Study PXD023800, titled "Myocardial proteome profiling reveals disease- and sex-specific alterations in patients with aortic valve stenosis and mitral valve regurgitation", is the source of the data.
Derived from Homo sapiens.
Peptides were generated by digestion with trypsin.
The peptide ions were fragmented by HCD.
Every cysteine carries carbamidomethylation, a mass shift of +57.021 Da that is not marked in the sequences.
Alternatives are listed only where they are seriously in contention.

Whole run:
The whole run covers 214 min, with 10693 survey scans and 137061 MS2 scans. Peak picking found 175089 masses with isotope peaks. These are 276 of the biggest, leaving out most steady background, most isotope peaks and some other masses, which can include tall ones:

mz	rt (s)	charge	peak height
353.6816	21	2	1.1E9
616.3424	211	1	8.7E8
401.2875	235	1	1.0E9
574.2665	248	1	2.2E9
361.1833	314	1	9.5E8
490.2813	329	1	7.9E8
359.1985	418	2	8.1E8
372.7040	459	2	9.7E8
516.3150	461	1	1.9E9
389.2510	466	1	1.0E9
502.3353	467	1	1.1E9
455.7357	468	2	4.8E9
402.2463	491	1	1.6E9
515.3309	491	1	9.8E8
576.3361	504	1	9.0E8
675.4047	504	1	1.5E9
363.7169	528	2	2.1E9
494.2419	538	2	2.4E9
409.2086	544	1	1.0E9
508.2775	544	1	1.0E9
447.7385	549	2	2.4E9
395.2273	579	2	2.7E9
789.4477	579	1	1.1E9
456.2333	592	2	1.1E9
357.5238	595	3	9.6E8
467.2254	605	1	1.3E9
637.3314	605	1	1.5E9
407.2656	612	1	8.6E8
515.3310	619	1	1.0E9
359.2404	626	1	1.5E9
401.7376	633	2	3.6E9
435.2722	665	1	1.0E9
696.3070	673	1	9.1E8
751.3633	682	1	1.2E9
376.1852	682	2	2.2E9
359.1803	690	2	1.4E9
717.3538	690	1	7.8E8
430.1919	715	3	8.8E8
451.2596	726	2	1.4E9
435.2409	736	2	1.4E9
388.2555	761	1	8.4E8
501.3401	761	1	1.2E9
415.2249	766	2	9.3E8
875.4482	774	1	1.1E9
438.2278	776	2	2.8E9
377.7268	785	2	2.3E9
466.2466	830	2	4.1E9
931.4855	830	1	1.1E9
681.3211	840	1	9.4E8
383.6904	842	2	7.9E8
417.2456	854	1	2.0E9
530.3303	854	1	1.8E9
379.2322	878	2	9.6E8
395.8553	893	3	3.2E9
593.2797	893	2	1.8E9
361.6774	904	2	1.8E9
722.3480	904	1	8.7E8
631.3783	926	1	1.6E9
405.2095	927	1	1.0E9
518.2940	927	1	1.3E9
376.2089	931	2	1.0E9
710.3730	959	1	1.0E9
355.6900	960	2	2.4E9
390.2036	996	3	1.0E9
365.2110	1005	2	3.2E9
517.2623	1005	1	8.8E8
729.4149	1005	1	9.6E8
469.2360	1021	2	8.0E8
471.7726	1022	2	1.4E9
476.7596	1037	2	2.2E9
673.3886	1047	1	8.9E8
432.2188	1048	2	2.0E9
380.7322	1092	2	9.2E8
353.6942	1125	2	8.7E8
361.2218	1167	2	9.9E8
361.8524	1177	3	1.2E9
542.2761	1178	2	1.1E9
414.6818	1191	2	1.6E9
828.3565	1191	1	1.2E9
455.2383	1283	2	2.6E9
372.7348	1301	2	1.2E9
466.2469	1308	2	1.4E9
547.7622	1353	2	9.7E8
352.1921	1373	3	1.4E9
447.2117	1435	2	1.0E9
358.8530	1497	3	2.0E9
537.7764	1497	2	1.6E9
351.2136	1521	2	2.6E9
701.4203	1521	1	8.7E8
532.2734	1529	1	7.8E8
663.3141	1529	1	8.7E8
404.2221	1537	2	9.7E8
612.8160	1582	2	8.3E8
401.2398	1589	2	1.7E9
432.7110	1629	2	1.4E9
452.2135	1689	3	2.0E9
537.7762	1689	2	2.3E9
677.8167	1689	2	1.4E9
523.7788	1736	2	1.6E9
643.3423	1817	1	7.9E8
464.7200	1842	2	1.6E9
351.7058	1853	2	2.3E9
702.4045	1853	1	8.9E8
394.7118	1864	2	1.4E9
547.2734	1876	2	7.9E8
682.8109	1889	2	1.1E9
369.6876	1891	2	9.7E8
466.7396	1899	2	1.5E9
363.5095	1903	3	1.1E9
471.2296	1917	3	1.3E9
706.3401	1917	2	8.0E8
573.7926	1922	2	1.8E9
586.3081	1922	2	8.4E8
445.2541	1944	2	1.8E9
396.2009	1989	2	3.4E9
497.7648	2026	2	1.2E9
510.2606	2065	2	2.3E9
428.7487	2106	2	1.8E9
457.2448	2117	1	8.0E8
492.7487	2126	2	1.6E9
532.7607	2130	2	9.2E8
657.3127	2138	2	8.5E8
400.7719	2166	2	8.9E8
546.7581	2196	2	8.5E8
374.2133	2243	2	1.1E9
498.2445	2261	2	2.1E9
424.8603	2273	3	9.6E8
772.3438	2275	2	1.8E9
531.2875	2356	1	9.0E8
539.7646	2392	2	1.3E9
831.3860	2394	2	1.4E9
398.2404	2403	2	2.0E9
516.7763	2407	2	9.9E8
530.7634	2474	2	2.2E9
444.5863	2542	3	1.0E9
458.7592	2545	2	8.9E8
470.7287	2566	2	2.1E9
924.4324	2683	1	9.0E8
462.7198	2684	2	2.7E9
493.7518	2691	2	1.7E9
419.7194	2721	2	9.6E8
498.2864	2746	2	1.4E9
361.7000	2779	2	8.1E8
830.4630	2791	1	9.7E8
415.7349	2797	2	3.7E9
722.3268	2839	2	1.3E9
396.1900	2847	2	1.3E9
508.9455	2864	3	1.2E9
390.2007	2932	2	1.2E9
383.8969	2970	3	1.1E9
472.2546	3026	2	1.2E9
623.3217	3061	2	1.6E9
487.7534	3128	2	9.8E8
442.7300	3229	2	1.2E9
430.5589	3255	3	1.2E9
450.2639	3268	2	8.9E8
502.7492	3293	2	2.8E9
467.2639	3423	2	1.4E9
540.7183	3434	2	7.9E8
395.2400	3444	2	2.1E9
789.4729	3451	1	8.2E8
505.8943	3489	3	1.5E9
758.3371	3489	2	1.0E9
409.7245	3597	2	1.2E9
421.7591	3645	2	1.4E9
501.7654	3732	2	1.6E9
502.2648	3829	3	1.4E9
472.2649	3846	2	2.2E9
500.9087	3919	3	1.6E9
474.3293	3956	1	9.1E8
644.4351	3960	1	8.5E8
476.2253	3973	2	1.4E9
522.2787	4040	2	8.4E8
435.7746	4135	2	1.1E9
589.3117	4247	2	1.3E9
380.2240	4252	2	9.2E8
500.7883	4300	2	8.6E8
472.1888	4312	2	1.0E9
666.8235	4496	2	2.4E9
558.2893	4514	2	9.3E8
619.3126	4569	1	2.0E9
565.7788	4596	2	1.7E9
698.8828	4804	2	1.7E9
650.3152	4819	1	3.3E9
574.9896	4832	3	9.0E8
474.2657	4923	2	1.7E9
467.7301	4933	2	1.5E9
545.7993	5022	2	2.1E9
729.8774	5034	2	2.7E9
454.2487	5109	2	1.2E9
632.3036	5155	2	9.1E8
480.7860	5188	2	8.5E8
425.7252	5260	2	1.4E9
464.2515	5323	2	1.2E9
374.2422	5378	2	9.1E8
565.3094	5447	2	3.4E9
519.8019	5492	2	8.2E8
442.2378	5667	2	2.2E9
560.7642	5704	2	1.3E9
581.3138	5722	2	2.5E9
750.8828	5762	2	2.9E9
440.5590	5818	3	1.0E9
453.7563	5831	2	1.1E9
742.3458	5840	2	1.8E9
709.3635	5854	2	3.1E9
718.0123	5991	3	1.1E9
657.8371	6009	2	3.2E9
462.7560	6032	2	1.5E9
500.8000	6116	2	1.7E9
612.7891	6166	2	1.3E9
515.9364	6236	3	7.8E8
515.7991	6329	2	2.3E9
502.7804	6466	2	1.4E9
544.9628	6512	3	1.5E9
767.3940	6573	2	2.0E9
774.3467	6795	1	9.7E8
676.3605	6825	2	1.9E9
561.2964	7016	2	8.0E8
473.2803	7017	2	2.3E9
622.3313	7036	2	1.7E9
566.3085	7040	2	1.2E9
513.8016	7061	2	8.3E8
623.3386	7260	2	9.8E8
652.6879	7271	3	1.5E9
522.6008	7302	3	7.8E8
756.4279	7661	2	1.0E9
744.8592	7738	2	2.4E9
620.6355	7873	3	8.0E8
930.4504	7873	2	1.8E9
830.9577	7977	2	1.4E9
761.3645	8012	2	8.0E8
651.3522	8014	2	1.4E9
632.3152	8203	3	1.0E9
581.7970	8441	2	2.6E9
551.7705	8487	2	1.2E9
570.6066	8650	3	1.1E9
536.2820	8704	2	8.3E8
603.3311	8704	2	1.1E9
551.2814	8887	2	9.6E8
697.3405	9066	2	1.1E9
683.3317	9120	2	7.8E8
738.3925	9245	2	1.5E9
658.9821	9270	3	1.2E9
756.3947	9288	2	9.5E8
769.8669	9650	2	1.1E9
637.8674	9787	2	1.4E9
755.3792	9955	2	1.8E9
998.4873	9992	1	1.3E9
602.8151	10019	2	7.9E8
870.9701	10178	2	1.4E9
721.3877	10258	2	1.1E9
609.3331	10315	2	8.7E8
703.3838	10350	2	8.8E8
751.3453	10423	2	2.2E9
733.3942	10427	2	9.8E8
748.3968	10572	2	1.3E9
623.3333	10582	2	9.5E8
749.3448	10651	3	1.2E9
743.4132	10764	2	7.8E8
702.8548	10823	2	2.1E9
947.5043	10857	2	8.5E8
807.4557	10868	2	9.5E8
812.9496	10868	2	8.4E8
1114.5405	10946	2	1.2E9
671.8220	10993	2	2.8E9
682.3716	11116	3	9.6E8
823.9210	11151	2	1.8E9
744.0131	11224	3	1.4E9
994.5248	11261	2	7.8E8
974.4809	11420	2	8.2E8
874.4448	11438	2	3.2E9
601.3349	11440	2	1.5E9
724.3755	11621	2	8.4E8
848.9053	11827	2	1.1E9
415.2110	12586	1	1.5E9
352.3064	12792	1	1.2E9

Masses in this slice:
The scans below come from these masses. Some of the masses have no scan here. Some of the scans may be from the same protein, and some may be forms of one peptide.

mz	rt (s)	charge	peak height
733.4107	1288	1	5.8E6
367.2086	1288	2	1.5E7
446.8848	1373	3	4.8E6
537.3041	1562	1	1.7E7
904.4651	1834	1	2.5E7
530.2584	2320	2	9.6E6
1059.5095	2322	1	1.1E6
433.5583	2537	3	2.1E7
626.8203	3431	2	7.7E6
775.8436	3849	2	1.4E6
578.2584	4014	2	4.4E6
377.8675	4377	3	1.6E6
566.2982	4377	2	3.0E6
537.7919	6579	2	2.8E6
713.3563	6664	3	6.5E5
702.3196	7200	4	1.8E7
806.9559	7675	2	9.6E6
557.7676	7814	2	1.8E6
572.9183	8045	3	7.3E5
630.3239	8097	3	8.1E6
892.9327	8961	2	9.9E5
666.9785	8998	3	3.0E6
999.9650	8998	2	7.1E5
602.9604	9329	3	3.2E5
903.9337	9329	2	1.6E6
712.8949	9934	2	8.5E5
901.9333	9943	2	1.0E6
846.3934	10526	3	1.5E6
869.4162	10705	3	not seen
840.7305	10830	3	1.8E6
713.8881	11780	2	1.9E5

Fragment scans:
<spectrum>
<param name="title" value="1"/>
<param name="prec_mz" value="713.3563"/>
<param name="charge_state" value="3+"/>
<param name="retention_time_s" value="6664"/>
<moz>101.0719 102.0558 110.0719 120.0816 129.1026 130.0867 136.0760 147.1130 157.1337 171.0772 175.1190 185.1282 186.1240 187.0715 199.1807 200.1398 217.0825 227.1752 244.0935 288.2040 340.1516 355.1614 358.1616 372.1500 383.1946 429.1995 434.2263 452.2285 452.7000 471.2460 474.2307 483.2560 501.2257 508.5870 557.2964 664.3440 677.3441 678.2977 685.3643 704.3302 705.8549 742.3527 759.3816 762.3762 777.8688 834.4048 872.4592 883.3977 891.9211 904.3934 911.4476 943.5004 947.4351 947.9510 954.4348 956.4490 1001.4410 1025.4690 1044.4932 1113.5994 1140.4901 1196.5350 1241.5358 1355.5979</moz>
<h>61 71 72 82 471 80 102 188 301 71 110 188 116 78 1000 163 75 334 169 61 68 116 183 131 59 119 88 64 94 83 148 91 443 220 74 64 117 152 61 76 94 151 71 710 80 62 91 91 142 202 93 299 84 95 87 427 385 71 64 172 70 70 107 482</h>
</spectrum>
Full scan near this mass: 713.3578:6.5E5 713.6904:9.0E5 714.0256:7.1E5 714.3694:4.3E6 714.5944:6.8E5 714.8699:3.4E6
ID: LIEDLAKPGAEPPEEDEGTK (0.99)
Explained peaks: 102.0558 is imm(E), 129.1026 is y1-H2O, 130.0867 is y1-NH3, 147.1130 is y1, 157.1337 is int. LA-CO, 185.1282 is int. LA, 187.0715 is int. EG, 199.1807 is a2, 200.1398 is int. AK, 227.1752 is b2, 340.1516 is int. IED-H2O, 355.1614 is int. PGAE, 358.1616 is int. IED, 429.1995 is int. EDLA, 434.2263 is y4, 452.7000 is y8++, 471.2460 is b4, 501.2257 is y9++, 678.2977 is y6, 742.3527 is y14++, 777.8688 is y15++, 834.4048 is y16++, 891.9211 is y17++, 904.3934 is y8, 947.4351 is y18-H2O++, 956.4490 is y18++, 1001.4410 is y9, 1241.5358 is y12-NH3, 1355.5979 is y13

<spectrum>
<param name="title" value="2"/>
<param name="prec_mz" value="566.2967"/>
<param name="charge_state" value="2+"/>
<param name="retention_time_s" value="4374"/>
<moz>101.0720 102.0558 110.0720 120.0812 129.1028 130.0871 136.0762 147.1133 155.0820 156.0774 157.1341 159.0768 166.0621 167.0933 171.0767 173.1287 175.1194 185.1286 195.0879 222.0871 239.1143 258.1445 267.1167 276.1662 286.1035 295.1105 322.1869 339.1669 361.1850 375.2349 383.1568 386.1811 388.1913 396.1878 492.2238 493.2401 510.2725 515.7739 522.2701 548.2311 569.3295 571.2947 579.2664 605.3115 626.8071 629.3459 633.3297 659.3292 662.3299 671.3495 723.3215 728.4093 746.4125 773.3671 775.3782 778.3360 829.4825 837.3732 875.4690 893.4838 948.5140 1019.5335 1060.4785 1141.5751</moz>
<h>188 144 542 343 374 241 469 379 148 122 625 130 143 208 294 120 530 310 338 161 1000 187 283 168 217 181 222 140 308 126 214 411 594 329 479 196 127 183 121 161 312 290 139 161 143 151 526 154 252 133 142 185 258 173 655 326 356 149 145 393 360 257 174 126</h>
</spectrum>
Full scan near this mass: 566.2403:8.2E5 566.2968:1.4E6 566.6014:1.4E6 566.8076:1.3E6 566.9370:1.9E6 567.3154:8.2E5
ID: THFLPLM(ox)EK (0.99)
Explained peaks: 102.0558 is imm(E), 110.0720 is imm(H), 120.0812 is imm(F), 129.1028 is y1-H2O, 130.0871 is y1-NH3, 147.1133 is y1, 239.1143 is b2, 258.1445 is y2-H2O, 386.1811 is b3, 493.2401 is b8++, 515.7739 is y8++, 569.3295 is y5-CH4SO, 633.3297 is y5, 728.4093 is y6-H2O, 746.4125 is y6, 829.4825 is y7-CH4SO, 875.4690 is y7-H2O, 893.4838 is y7

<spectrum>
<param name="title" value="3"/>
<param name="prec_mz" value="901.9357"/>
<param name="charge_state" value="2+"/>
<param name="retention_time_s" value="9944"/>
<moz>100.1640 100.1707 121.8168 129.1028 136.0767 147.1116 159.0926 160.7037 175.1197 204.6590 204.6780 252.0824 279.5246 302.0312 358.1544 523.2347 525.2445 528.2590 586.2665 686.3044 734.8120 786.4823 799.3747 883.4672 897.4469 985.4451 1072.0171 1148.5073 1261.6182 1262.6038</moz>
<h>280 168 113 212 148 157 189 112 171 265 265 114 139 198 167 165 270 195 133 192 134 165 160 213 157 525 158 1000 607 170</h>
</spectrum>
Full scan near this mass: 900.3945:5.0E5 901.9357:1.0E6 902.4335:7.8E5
ID: LANGWIYGEIYSDSSK (0.90)
Explained peaks: 129.1028 is y1-H2O, 136.0767 is imm(Y), 147.1116 is y1, 159.0926 is imm(W), 523.2347 is y5, 525.2445 is b5-NH3, 686.3044 is y6, 799.3747 is y7, 985.4451 is y9, 1148.5073 is y10, 1261.6182 is y11, 1262.6038 is b11-H2O

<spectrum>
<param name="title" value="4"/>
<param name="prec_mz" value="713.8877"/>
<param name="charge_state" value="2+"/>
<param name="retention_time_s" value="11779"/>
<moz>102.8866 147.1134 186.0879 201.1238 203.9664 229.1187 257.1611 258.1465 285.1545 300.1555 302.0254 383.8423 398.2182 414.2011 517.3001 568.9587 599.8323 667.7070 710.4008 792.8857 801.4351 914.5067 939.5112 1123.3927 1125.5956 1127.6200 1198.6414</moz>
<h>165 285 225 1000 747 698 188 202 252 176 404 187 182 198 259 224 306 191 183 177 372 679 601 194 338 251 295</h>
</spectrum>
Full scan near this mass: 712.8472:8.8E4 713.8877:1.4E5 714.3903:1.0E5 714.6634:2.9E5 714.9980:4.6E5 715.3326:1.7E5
ID: DIANVLFHLEQK (0.99)
Explained peaks: 147.1134 is y1, 186.0879 is int. AN, 201.1238 is a2, 229.1187 is b2, 257.1611 is y2-H2O, 258.1465 is y2-NH3, 285.1545 is int. ANV, 300.1555 is b3, 398.2182 is int. LFH, 414.2011 is b4, 517.3001 is y4, 599.8323 is y10++, 801.4351 is y6, 914.5067 is y7, 1127.6200 is y9, 1198.6414 is y10

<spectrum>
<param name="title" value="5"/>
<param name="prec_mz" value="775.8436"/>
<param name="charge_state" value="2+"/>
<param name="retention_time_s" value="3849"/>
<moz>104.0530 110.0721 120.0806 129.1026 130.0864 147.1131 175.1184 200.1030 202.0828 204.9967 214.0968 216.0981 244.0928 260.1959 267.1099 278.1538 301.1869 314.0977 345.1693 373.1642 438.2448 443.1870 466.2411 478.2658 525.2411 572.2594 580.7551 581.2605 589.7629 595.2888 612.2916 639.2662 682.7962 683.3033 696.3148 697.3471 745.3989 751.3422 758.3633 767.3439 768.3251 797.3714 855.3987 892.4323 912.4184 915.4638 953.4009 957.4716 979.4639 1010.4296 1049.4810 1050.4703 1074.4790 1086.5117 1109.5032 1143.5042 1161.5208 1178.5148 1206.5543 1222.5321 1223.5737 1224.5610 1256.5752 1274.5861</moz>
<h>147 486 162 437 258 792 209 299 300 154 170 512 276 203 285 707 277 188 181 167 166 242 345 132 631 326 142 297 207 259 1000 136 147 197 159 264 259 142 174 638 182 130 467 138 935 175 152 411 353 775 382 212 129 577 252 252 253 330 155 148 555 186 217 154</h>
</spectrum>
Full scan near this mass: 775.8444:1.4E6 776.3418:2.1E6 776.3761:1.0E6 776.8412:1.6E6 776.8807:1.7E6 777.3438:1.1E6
ID: WWEHGPENNPER (0.99)
Explained peaks: 110.0721 is imm(H), 175.1184 is y1, 345.1693 is a2, 373.1642 is b2, 525.2411 is y9++, 580.7551 is y10-H2O++, 589.7629 is y10++, 639.2662 is b4, 682.7962 is y11++, 683.3033 is y11++ M+1, 855.3987 is y7, 912.4184 is y8, 1049.4810 is y9, 1178.5148 is y10

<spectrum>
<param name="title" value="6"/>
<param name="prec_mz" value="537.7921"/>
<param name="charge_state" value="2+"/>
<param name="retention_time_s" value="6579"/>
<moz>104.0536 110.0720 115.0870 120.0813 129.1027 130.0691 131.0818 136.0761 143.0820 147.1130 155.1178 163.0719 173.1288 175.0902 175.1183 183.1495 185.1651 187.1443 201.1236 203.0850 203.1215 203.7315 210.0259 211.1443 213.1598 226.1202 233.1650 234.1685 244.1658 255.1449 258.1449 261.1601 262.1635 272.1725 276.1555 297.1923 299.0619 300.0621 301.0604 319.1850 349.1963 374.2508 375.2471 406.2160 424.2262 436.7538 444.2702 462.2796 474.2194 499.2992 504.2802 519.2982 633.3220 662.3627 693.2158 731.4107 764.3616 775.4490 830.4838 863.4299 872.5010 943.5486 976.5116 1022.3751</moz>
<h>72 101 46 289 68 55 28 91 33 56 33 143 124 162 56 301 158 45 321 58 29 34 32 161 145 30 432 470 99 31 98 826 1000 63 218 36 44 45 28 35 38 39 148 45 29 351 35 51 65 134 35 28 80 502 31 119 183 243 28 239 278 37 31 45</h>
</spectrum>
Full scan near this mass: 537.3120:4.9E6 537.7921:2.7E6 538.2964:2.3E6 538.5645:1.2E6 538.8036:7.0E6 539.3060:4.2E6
ID: MAPLYNLPR (0.99)
Explained peaks: 104.0536 is imm(M), 136.0761 is imm(Y), 175.0902 is a2, 175.1183 is y1, 203.0850 is b2, 255.1449 is y2-NH3, 272.1725 is y2, 436.7538 is y7++, 499.2992 is y4, 504.2802 is int. LYNL, 662.3627 is y5, 775.4490 is y6, 872.5010 is y7

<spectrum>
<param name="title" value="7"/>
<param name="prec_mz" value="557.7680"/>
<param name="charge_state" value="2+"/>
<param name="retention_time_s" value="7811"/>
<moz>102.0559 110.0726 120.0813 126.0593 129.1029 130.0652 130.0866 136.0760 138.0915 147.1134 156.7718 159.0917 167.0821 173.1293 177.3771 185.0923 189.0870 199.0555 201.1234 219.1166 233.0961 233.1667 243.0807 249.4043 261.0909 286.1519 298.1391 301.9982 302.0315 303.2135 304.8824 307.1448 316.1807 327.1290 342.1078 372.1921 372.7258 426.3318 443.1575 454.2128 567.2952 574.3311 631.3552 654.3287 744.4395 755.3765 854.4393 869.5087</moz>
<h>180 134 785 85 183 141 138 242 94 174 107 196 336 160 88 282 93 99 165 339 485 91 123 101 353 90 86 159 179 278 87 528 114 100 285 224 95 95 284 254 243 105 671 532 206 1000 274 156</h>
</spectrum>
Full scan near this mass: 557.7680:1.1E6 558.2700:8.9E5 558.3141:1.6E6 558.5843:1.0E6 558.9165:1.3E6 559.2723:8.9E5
ID: EMVTSLFCK (0.99)
Explained peaks: 102.0559 is a1, 120.0813 is imm(F), 129.1029 is y1-H2O, 130.0866 is y1-NH3, 147.1134 is y1, 173.1293 is int. VT-CO, 189.0870 is int. TS, 201.1234 is int. VT, 233.0961 is a2, 243.0807 is b2-H2O, 261.0909 is b2, 307.1448 is y2, 454.2128 is y3, 567.2952 is y4, 654.3287 is y5, 755.3765 is y6, 854.4393 is y7

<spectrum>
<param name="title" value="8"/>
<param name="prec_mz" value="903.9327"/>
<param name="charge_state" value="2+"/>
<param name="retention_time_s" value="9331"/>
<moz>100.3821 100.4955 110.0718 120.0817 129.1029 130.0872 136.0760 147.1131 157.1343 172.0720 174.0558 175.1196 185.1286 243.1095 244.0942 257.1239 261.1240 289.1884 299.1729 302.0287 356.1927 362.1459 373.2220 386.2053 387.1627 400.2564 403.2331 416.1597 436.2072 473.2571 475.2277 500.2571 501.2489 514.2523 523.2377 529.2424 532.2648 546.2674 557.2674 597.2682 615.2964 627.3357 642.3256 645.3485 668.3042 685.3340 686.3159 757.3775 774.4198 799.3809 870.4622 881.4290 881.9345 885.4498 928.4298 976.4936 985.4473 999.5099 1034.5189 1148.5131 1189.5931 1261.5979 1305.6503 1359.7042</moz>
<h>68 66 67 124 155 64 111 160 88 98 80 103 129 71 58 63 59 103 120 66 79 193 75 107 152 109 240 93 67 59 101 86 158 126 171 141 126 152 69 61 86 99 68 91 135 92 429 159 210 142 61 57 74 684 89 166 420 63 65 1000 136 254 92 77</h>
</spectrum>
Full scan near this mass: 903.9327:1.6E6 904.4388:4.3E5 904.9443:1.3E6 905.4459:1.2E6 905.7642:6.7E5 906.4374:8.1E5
Compared with scan 3, this peptide measures about 3.99 Da heavier. Recurring here: that scan's y1, y5, y7, y9, y10 and y11.
ID: LANGW(kyn)IYGEIYSDSSK (0.90)
Explained peaks: 129.1029 is y1-H2O, 130.0872 is y1-NH3, 136.0760 is imm(Y), 147.1131 is y1, 157.1343 is a2, 185.1286 is b2, 243.1095 is int. ANG, 299.1729 is b3, 356.1927 is b4, 362.1459 is int. NGW(kyn), 436.2072 is y4, 475.2277 is int. NGW(kyn)I, 523.2377 is y5, 529.2424 is b5-NH3, 546.2674 is b5, 642.3256 is b6-NH3, 799.3809 is y7, 928.4298 is y8, 985.4473 is y9, 1148.5131 is y10, 1261.5979 is y11

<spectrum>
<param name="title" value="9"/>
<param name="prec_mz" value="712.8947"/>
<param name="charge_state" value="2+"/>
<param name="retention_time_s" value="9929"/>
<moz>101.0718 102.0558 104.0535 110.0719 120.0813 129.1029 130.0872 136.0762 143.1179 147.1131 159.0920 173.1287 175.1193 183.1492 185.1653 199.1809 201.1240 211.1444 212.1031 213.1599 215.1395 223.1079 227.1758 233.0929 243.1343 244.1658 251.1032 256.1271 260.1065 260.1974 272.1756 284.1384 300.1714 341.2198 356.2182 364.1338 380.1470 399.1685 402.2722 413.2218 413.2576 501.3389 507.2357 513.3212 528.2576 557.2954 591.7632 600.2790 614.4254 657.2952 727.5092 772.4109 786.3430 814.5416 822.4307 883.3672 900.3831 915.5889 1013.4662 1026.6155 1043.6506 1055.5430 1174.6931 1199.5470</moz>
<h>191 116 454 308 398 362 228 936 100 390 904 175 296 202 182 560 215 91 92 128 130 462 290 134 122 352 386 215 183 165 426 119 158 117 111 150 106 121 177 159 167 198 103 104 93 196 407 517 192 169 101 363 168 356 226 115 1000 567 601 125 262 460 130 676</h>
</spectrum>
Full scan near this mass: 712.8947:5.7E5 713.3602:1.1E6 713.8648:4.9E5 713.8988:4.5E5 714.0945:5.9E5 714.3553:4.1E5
ID: YSMQTSLIVAALK (0.99)
Explained peaks: 101.0718 is imm(Q), 104.0535 is imm(M), 129.1029 is y1-H2O, 130.0872 is y1-NH3, 136.0762 is imm(Y), 147.1131 is y1, 223.1079 is a2, 233.0929 is b2-H2O, 251.1032 is b2, 260.1974 is y2, 364.1338 is b3-H2O, 402.2722 is y4, 501.3389 is y5, 513.3212 is y10-H2O++, 614.4254 is y6, 727.5092 is y7, 814.5416 is y8, 915.5889 is y9, 1026.6155 is y10-NH3, 1043.6506 is y10, 1174.6931 is y11

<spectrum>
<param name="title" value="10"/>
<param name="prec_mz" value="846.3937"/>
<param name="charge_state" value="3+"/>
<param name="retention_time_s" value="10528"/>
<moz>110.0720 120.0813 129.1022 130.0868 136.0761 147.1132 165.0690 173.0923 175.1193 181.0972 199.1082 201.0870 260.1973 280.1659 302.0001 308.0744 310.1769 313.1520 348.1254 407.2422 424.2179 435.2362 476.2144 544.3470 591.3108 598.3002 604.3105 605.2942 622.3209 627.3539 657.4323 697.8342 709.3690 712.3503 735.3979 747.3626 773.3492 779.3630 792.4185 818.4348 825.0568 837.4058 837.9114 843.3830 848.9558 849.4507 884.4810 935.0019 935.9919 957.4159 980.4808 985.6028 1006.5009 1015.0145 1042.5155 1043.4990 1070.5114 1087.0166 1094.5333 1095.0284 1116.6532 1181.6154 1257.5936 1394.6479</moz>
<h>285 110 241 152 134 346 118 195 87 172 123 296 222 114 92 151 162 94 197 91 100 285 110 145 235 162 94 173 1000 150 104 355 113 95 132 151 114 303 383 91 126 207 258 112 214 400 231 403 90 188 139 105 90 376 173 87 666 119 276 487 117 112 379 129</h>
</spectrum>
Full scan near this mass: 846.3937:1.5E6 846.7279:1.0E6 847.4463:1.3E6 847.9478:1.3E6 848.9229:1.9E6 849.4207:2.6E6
ID: AEM(ox)CCTALNSEHMNTLLGNILK via the M+1 peak (0.99)
Explained peaks: 110.0720 is imm(H), 129.1022 is y1-H2O, 130.0868 is y1-NH3, 147.1132 is y1, 173.0923 is a2, 201.0870 is b2, 260.1973 is y2, 348.1254 is b3, 544.3470 is y5, 627.3539 is y11++, 657.4323 is y6, 735.3979 is y13++, 792.4185 is y14++, 848.9558 is y15++, 849.4507 is y15++ M+1, 884.4810 is y16++, 935.0019 is y17++, 985.6028 is y9, 1006.5009 is y18-NH3++, 1015.0145 is y18++, 1095.0284 is y19++, 1116.6532 is y10

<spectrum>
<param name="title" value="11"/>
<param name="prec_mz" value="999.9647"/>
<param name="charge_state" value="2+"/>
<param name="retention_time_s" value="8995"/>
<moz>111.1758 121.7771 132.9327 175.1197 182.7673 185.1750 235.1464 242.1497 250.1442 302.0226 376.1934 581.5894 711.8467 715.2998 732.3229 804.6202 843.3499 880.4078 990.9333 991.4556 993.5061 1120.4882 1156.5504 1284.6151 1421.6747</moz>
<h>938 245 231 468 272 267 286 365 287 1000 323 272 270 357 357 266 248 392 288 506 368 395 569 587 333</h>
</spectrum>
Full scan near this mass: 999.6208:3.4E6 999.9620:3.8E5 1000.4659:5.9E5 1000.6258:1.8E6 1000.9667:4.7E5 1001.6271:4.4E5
ID: YVDEAHQYILEFDGGSR (0.90)
Explained peaks: 175.1197 is y1, 235.1464 is a2, 376.1934 is y4, 715.2998 is b6, 843.3499 is b7, 880.4078 is y8, 990.9333 is p-H2O++, 991.4556 is p-NH3++, 993.5061 is y9, 1156.5504 is y10, 1284.6151 is y11, 1421.6747 is y12

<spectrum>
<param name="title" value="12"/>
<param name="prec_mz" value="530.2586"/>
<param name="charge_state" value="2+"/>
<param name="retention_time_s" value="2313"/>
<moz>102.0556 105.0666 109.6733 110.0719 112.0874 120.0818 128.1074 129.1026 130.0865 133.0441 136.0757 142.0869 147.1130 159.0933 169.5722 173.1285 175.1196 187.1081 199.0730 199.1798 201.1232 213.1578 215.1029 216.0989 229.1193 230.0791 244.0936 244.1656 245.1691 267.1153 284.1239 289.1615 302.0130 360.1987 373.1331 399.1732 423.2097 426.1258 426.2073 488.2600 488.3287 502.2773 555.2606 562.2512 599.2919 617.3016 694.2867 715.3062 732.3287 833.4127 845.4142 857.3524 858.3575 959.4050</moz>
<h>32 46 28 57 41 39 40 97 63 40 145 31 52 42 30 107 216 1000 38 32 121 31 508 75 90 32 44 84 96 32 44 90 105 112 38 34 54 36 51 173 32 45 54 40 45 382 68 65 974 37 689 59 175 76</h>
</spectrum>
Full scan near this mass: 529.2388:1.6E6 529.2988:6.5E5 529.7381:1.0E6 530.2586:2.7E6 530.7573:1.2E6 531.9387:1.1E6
ID: DVIDEQGQR (0.99)
Explained peaks: 102.0556 is imm(E), 112.0874 is imm(R-NH3), 175.1196 is y1, 187.1081 is a2, 201.1232 is int. ID-CO, 215.1029 is b2, 229.1193 is int. ID, 360.1987 is y3, 373.1331 is int. DEQ, 423.2097 is y7++, 488.2600 is y4, 599.2919 is y5-H2O, 617.3016 is y5, 715.3062 is y6-NH3, 732.3287 is y6, 845.4142 is y7

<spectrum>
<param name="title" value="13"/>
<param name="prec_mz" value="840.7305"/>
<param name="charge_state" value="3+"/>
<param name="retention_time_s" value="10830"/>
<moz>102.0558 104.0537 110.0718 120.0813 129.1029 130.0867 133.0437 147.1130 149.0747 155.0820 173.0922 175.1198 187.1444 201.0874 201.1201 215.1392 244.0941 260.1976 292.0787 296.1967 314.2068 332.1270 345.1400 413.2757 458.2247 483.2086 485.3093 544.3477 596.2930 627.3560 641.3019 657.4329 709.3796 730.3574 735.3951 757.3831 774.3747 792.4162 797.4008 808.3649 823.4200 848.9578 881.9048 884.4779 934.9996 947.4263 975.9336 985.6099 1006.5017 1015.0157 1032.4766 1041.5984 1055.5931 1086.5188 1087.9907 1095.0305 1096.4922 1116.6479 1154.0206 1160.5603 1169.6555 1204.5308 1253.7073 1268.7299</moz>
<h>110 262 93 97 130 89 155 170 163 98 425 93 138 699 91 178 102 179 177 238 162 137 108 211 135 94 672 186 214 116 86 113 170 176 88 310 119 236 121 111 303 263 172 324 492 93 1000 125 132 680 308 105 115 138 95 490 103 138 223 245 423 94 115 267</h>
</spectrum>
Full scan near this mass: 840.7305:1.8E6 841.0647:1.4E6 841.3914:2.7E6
ID: AEMCCTALNSEHMNTLLGNILK (0.99)
Explained peaks: 102.0558 is imm(E), 104.0537 is imm(M), 110.0718 is imm(H), 129.1029 is y1-H2O, 130.0867 is y1-NH3, 133.0437 is imm(C(cam)), 147.1130 is y1, 173.0922 is a2, 187.1444 is y3++, 201.0874 is b2, 215.1392 is int. TL, 260.1976 is y2, 292.0787 is int. MC, 332.1270 is b3, 544.3477 is y5, 627.3560 is y11++, 657.4329 is y6, 730.3574 is y19+++, 735.3951 is y13++, 792.4162 is y14++, 848.9578 is y15++, 884.4779 is y16++, 934.9996 is y17++, 985.6099 is y9, 1006.5017 is y18-NH3++, 1015.0157 is y18++, 1086.5188 is y19-NH3++, 1095.0305 is y19++, 1116.6479 is y10, 1160.5603 is y20++, 1253.7073 is y11

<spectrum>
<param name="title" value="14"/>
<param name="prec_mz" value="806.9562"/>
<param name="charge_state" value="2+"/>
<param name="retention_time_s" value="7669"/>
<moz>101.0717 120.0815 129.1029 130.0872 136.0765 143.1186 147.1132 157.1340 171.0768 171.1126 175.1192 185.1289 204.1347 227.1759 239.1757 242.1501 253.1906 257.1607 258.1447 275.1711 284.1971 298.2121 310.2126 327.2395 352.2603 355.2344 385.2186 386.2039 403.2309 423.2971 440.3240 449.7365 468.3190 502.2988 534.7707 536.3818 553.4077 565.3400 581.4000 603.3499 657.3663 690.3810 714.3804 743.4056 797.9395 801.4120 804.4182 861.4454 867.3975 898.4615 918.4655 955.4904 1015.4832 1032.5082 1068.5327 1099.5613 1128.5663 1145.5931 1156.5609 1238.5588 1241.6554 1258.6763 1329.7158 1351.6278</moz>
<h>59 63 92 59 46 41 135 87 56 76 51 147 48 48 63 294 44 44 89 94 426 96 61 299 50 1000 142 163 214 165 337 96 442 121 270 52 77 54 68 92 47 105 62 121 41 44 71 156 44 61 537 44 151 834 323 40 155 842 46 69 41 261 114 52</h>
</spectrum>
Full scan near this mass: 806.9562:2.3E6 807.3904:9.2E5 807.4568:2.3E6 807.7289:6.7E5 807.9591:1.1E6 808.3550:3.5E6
ID: LGIAILNGGNSTVQQK (0.99)
Explained peaks: 101.0717 is imm(Q), 129.1029 is y1-H2O, 130.0872 is y1-NH3, 143.1186 is a2, 147.1132 is y1, 157.1340 is int. IA-CO, 171.1126 is b2, 185.1289 is int. IA, 227.1759 is int. IL, 242.1501 is int. GIA, 257.1607 is y2-H2O, 258.1447 is y2-NH3, 275.1711 is y2, 284.1971 is b3, 298.2121 is int. IAI, 327.2395 is a4, 355.2344 is b4, 385.2186 is y3-H2O, 386.2039 is y3-NH3, 403.2309 is y3, 440.3240 is a5, 468.3190 is b5, 502.2988 is y4, 553.4077 is a6, 581.4000 is b6, 603.3499 is y5, 690.3810 is y6, 804.4182 is y7, 861.4454 is y8, 918.4655 is y9, 1015.4832 is y10-NH3, 1032.5082 is y10, 1128.5663 is y11-NH3, 1145.5931 is y11, 1241.6554 is y12-NH3, 1258.6763 is y12, 1329.7158 is y13

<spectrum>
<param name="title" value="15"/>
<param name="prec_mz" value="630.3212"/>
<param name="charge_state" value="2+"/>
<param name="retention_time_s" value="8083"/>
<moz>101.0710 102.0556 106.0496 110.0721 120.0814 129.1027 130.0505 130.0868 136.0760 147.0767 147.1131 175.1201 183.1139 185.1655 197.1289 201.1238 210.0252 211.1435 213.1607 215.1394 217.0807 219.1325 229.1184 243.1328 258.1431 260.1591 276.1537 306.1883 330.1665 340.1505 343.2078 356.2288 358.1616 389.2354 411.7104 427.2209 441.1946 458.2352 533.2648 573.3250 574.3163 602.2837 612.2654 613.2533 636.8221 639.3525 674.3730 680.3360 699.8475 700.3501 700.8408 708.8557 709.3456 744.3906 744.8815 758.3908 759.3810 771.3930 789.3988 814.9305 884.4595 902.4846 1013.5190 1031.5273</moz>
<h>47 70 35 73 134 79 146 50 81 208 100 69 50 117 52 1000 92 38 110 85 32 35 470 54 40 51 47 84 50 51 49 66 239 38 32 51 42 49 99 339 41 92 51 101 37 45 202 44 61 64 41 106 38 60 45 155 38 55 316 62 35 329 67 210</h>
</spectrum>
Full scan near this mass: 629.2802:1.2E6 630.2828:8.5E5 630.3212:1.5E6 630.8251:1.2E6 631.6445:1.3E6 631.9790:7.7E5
ID: DLELDTPSIEK (0.99)
Explained peaks: 102.0556 is imm(E), 129.1027 is y1-H2O, 130.0868 is y1-NH3, 147.1131 is y1, 201.1238 is a2, 215.1394 is int. LE-CO, 217.0807 is int. DT, 229.1184 is b2, 243.1328 is int. LE, 258.1431 is y2-H2O, 276.1537 is y2, 330.1665 is a3, 340.1505 is b3-H2O, 358.1616 is b3, 427.2209 is int. LDTP, 573.3250 is y5, 674.3730 is y6, 771.3930 is y7-H2O, 789.3988 is y7, 902.4846 is y8, 1013.5190 is y9-H2O, 1031.5273 is y9

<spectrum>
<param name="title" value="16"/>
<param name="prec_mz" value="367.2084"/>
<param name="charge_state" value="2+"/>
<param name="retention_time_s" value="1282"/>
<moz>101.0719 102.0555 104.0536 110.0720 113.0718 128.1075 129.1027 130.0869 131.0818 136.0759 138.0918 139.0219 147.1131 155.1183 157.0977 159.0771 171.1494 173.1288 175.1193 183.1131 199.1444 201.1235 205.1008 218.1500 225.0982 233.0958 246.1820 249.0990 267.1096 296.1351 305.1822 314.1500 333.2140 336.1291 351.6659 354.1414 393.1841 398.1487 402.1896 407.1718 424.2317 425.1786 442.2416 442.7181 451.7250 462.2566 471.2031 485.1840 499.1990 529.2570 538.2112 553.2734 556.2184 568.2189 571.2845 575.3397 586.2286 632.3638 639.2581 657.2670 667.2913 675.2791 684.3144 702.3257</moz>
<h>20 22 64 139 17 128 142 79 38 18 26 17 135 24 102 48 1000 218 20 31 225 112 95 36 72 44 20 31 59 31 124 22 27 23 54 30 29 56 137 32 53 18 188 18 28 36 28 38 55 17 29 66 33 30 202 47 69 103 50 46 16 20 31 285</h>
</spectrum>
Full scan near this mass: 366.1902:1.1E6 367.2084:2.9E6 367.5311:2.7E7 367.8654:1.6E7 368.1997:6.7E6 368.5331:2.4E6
ID: TGLESVK (0.90)
Explained peaks: 102.0555 is imm(E), 129.1027 is y1-H2O, 130.0869 is y1-NH3, 131.0818 is a2, 147.1131 is y1, 159.0771 is b2, 246.1820 is y2, 333.2140 is y3, 462.2566 is y4, 575.3397 is y5, 632.3638 is y6

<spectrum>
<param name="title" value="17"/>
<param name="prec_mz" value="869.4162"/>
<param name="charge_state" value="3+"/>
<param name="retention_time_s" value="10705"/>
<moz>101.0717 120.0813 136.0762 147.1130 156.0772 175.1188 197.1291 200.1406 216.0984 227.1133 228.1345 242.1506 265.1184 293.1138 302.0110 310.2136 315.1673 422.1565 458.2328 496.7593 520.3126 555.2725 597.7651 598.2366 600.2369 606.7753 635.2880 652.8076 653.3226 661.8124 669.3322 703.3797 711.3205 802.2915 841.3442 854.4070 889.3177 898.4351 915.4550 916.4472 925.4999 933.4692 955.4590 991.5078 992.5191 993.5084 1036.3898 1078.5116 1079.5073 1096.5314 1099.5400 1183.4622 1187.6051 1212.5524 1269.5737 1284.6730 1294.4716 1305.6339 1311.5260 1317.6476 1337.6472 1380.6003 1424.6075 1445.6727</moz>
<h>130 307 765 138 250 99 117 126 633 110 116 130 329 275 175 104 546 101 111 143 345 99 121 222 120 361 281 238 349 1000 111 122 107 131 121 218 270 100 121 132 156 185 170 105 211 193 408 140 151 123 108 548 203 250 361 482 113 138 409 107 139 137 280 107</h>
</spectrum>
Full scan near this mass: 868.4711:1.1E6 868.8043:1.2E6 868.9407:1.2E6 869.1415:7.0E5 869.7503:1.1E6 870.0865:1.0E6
ID: QVFNTLTEYIQGPCTGNQQSLAH (0.90)
Explained peaks: 101.0717 is a1, 120.0813 is imm(F), 136.0762 is imm(Y), 156.0772 is y1, 200.1406 is a2, 227.1133 is y2, 228.1345 is b2, 597.7651 is y11-H2O++, 606.7753 is y11++, 635.2880 is y12++, 703.3797 is b6, 854.4070 is y8, 915.4550 is b8-H2O, 916.4472 is b8-NH3, 933.4692 is b8, 955.4590 is y9, 1078.5116 is b9-H2O, 1079.5073 is b9-NH3, 1096.5314 is b9, 1212.5524 is y11, 1269.5737 is y12, 1380.6003 is y13-NH3

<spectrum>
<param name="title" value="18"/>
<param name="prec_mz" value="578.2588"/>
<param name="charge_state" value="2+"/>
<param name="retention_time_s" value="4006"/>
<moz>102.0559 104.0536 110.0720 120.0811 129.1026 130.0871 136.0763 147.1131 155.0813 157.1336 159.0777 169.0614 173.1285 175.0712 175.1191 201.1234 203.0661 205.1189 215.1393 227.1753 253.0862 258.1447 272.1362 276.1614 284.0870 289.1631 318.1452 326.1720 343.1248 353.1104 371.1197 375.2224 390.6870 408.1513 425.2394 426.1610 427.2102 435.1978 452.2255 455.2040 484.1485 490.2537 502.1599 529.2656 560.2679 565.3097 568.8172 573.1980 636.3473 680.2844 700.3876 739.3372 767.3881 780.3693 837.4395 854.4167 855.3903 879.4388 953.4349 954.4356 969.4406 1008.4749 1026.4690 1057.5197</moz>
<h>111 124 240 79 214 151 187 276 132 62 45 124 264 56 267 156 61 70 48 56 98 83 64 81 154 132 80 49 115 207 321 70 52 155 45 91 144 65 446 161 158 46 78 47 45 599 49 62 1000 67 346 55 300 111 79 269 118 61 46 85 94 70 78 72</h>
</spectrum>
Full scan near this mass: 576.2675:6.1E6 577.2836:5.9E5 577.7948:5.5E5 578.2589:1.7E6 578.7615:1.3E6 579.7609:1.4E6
ID: EGDSMALYNR (0.99)
Explained peaks: 102.0559 is a1, 104.0536 is imm(M), 136.0763 is imm(Y), 159.0777 is a2, 169.0614 is b2-H2O, 175.0712 is int. DS-CO, 175.1191 is y1, 203.0661 is int. DS, 272.1362 is y2-NH3, 284.0870 is b3-H2O, 289.1631 is y2, 371.1197 is b4-H2O, 435.1978 is y3-NH3, 452.2255 is y3, 502.1599 is b5-H2O, 565.3097 is y4, 573.1980 is b6-H2O, 636.3473 is y5, 767.3881 is y6, 854.4167 is y7, 969.4406 is y8, 1026.4690 is y9

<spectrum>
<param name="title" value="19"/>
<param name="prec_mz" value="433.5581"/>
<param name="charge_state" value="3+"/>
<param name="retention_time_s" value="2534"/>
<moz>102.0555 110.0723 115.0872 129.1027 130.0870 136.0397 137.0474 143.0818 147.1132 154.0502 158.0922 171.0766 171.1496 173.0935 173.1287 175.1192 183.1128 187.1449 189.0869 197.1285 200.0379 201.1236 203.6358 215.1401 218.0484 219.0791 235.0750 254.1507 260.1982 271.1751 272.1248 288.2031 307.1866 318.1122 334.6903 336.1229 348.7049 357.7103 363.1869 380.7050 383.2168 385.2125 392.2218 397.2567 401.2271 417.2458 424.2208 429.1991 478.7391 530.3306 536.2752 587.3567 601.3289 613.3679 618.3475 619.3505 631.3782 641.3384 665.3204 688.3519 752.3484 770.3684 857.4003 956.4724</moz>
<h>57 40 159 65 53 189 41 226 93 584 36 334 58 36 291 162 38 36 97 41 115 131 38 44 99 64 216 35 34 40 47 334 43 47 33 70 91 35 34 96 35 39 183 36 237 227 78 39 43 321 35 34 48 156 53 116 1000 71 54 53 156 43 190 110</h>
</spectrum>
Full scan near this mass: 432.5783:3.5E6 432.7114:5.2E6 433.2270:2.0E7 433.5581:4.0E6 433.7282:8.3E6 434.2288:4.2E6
ID: AATVVSEEDHLK (0.99)
Explained peaks: 102.0555 is imm(E), 110.0723 is imm(H), 115.0872 is a2, 129.1027 is y1-H2O, 130.0870 is y1-NH3, 143.0818 is b2, 147.1132 is y1, 260.1982 is y2, 397.2567 is y3, 429.1991 is y7++, 478.7391 is y8++, 770.3684 is y6, 857.4003 is y7, 956.4724 is y8

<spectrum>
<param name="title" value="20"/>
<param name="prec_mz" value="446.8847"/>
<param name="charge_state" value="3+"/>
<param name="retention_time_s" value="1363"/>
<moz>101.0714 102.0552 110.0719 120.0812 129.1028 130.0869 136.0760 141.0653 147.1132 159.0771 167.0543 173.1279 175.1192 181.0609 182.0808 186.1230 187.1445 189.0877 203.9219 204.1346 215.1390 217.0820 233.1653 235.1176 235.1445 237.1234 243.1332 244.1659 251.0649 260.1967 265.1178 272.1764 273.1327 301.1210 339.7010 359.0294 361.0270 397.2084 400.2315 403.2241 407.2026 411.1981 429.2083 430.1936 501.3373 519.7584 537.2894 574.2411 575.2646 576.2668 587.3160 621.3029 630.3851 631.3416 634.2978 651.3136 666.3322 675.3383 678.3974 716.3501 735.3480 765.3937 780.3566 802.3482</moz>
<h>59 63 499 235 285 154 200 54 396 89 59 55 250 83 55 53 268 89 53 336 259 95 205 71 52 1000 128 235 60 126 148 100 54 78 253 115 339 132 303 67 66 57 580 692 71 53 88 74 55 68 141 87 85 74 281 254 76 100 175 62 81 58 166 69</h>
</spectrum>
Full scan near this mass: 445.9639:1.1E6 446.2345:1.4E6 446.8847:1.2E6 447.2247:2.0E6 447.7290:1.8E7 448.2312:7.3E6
ID: HYCLVEHPQR (0.99)
Explained peaks: 101.0714 is imm(Q), 102.0552 is imm(E), 110.0719 is imm(H), 136.0760 is imm(Y), 175.1192 is y1, 273.1327 is a2, 400.2315 is y3, 519.7584 is y8++, 537.2894 is y4, 574.2411 is b4, 666.3322 is y5, 765.3937 is y6, 802.3482 is b6

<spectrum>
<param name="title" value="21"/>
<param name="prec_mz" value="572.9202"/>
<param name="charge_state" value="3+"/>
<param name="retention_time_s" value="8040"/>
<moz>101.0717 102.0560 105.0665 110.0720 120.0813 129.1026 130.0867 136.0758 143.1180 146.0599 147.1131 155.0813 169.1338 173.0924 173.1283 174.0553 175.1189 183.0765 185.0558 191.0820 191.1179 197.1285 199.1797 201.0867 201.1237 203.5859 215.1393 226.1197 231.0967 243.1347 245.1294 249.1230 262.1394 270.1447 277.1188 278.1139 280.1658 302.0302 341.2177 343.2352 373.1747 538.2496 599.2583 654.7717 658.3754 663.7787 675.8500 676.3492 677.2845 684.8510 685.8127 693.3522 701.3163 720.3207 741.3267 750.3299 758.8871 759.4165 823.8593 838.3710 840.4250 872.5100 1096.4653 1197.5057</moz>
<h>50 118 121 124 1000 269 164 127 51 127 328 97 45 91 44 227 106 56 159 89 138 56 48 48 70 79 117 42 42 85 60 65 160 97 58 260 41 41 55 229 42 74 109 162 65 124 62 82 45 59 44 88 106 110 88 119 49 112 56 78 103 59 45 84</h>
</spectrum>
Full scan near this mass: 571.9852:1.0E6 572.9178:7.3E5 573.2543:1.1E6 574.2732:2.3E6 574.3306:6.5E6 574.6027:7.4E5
ID: SW(kyn)IETEEHYFEDK (0.90)
Explained peaks: 102.0560 is imm(E), 110.0720 is imm(H), 120.0813 is imm(F), 129.1026 is y1-H2O, 130.0867 is y1-NH3, 136.0758 is imm(Y), 147.1131 is y1, 215.1393 is int. IE-CO, 231.0967 is int. ET, 243.1347 is int. IE, 249.1230 is int. FE-CO, 262.1394 is y2, 277.1188 is int. FE, 278.1139 is b2, 373.1747 is y3-H2O, 538.2496 is y4, 599.2583 is y9++, 654.7717 is b10-H2O++, 663.7787 is b10++, 701.3163 is y5, 720.3207 is y11++, 750.3299 is b6, 838.3710 is y6, 1096.4653 is y8, 1197.5057 is y9

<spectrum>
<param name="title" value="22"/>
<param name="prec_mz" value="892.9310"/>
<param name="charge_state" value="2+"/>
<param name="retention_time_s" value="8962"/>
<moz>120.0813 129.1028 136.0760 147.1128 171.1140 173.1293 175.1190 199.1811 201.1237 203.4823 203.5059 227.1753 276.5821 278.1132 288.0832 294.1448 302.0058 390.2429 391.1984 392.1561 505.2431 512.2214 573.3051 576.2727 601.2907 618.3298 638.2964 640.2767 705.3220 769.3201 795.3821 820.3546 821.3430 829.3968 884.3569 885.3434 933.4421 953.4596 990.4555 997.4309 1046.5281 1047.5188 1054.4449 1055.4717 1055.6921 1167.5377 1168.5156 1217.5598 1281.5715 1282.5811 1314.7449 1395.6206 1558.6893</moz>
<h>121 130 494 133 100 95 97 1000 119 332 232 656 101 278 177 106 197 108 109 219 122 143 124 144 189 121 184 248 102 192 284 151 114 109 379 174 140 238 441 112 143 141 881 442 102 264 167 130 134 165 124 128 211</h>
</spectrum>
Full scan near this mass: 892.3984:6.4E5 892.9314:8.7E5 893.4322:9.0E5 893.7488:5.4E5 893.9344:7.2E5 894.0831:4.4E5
ID: IIYNNLGIDEGAW(diox)M(ox)K (0.90)
Explained peaks: 129.1028 is y1-H2O, 136.0760 is imm(Y), 147.1128 is y1, 171.1140 is int. LG, 199.1811 is a2, 227.1753 is b2, 278.1132 is int. YN, 294.1448 is y2, 390.2429 is b3, 391.1984 is int. IYN, 392.1561 is int. YNN, 505.2431 is int. IYNN, 512.2214 is y3, 601.2907 is b5-NH3, 618.3298 is b5, 640.2767 is y5, 705.3220 is y6-CH4SO, 769.3201 is y6, 884.3569 is y7, 990.4555 is y9-CH4SO, 997.4309 is y8, 1054.4449 is y9, 1167.5377 is y10, 1281.5715 is y11, 1282.5811 is y11 M+1, 1395.6206 is y12, 1558.6893 is y13

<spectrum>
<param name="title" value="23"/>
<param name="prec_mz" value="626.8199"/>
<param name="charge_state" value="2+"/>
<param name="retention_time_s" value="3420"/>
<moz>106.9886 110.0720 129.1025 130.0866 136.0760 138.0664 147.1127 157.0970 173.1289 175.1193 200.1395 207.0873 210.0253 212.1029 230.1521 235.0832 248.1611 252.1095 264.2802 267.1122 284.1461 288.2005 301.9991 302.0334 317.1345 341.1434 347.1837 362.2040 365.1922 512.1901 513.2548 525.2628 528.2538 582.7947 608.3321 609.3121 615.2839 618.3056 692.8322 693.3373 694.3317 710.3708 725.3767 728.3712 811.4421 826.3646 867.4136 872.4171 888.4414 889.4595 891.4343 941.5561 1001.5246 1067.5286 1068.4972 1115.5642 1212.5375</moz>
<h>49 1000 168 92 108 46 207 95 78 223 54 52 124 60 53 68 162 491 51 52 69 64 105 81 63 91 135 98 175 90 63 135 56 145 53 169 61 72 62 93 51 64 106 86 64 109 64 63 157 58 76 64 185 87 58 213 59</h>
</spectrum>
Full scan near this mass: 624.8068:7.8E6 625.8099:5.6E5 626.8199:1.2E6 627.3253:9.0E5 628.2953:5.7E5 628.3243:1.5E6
ID: HNIYSIYNTK (0.99)
Explained peaks: 110.0720 is imm(H), 129.1025 is y1-H2O, 130.0866 is y1-NH3, 136.0760 is imm(Y), 147.1127 is y1, 230.1521 is y2-H2O, 235.0832 is b2-NH3, 248.1611 is y2, 252.1095 is b2, 347.1837 is b3-H2O, 362.2040 is y3, 365.1922 is b3, 525.2628 is y4, 528.2538 is b4, 615.2839 is b5, 618.3056 is p-NH3++, 710.3708 is b6-H2O, 725.3767 is y6, 728.3712 is b6, 888.4414 is y7, 891.4343 is b7, 1001.5246 is y8, 1115.5642 is y9

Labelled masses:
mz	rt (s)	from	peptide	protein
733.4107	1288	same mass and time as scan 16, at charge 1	TGLESVK	RYR2
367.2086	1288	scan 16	TGLESVK	RYR2
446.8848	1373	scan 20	HYCLVEHPQR	RYR2
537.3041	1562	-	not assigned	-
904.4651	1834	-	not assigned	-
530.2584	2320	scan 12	DVIDEQGQR	RYR2
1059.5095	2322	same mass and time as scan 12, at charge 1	DVIDEQGQR	RYR2
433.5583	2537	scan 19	AATVVSEEDHLK	RYR2
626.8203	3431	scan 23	HNIYSIYNTK	RYR2
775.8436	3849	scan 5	WWEHGPENNPER	RYR2
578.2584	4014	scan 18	EGDSMALYNR	RYR2
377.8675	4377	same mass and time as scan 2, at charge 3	THFLPLM(ox)EK	RYR2
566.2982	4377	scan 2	THFLPLM(ox)EK	RYR2
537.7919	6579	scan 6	MAPLYNLPR	RYR2 (or a close relative)
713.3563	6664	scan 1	LIEDLAKPGAEPPEEDEGTK	RYR2
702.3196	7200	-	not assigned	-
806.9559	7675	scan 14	LGIAILNGGNSTVQQK	RYR2
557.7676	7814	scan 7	EMVTSLFCK	RYR2
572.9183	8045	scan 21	SW(kyn)IETEEHYFEDK	RYR2
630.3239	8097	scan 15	DLELDTPSIEK	RYR2
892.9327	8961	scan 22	IIYNNLGIDEGAW(diox)M(ox)K	RYR2
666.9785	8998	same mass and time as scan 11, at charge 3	YVDEAHQYILEFDGGSR	RYR2
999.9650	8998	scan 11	YVDEAHQYILEFDGGSR	RYR2
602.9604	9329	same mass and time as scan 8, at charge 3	LANGW(kyn)IYGEIYSDSSK	RYR2
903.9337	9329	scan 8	LANGW(kyn)IYGEIYSDSSK	RYR2
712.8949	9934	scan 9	YSMQTSLIVAALK	RYR2
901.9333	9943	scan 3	LANGWIYGEIYSDSSK	RYR2
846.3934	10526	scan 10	AEM(ox)CCTALNSEHMNTLLGNILK via the M+1 peak	RYR2
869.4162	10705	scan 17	QVFNTLTEYIQGPCTGNQQSLAH	RYR2
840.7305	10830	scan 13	AEMCCTALNSEHMNTLLGNILK	RYR2
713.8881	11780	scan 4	DIANVLFHLEQK	RYR2

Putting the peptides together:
- Scans 1, 2, 3, 4, 5, 6, 7, 8, 9, 10, 11, 12, 13, 14, 15, 16, 17, 18, 19, 20, 21, 22 and 23: 21 peptides of Ryanodine receptor 2 (RYR2, Q92736). These scans cover residues 2737-2752, 2794-2803, 2909-2919, 2932-2948, 3002-3010, 3048-3054, 3178-3187, 3249-3297, 3317-3325, 3330-3341, 3459-3471, 3553-3564, 3572-3581, 3605-3613, 3627-3659, 3761-3776, 3896-3904 and 3915-3937 of its 4967 residues. 1 of the peptides could also come from a close relative.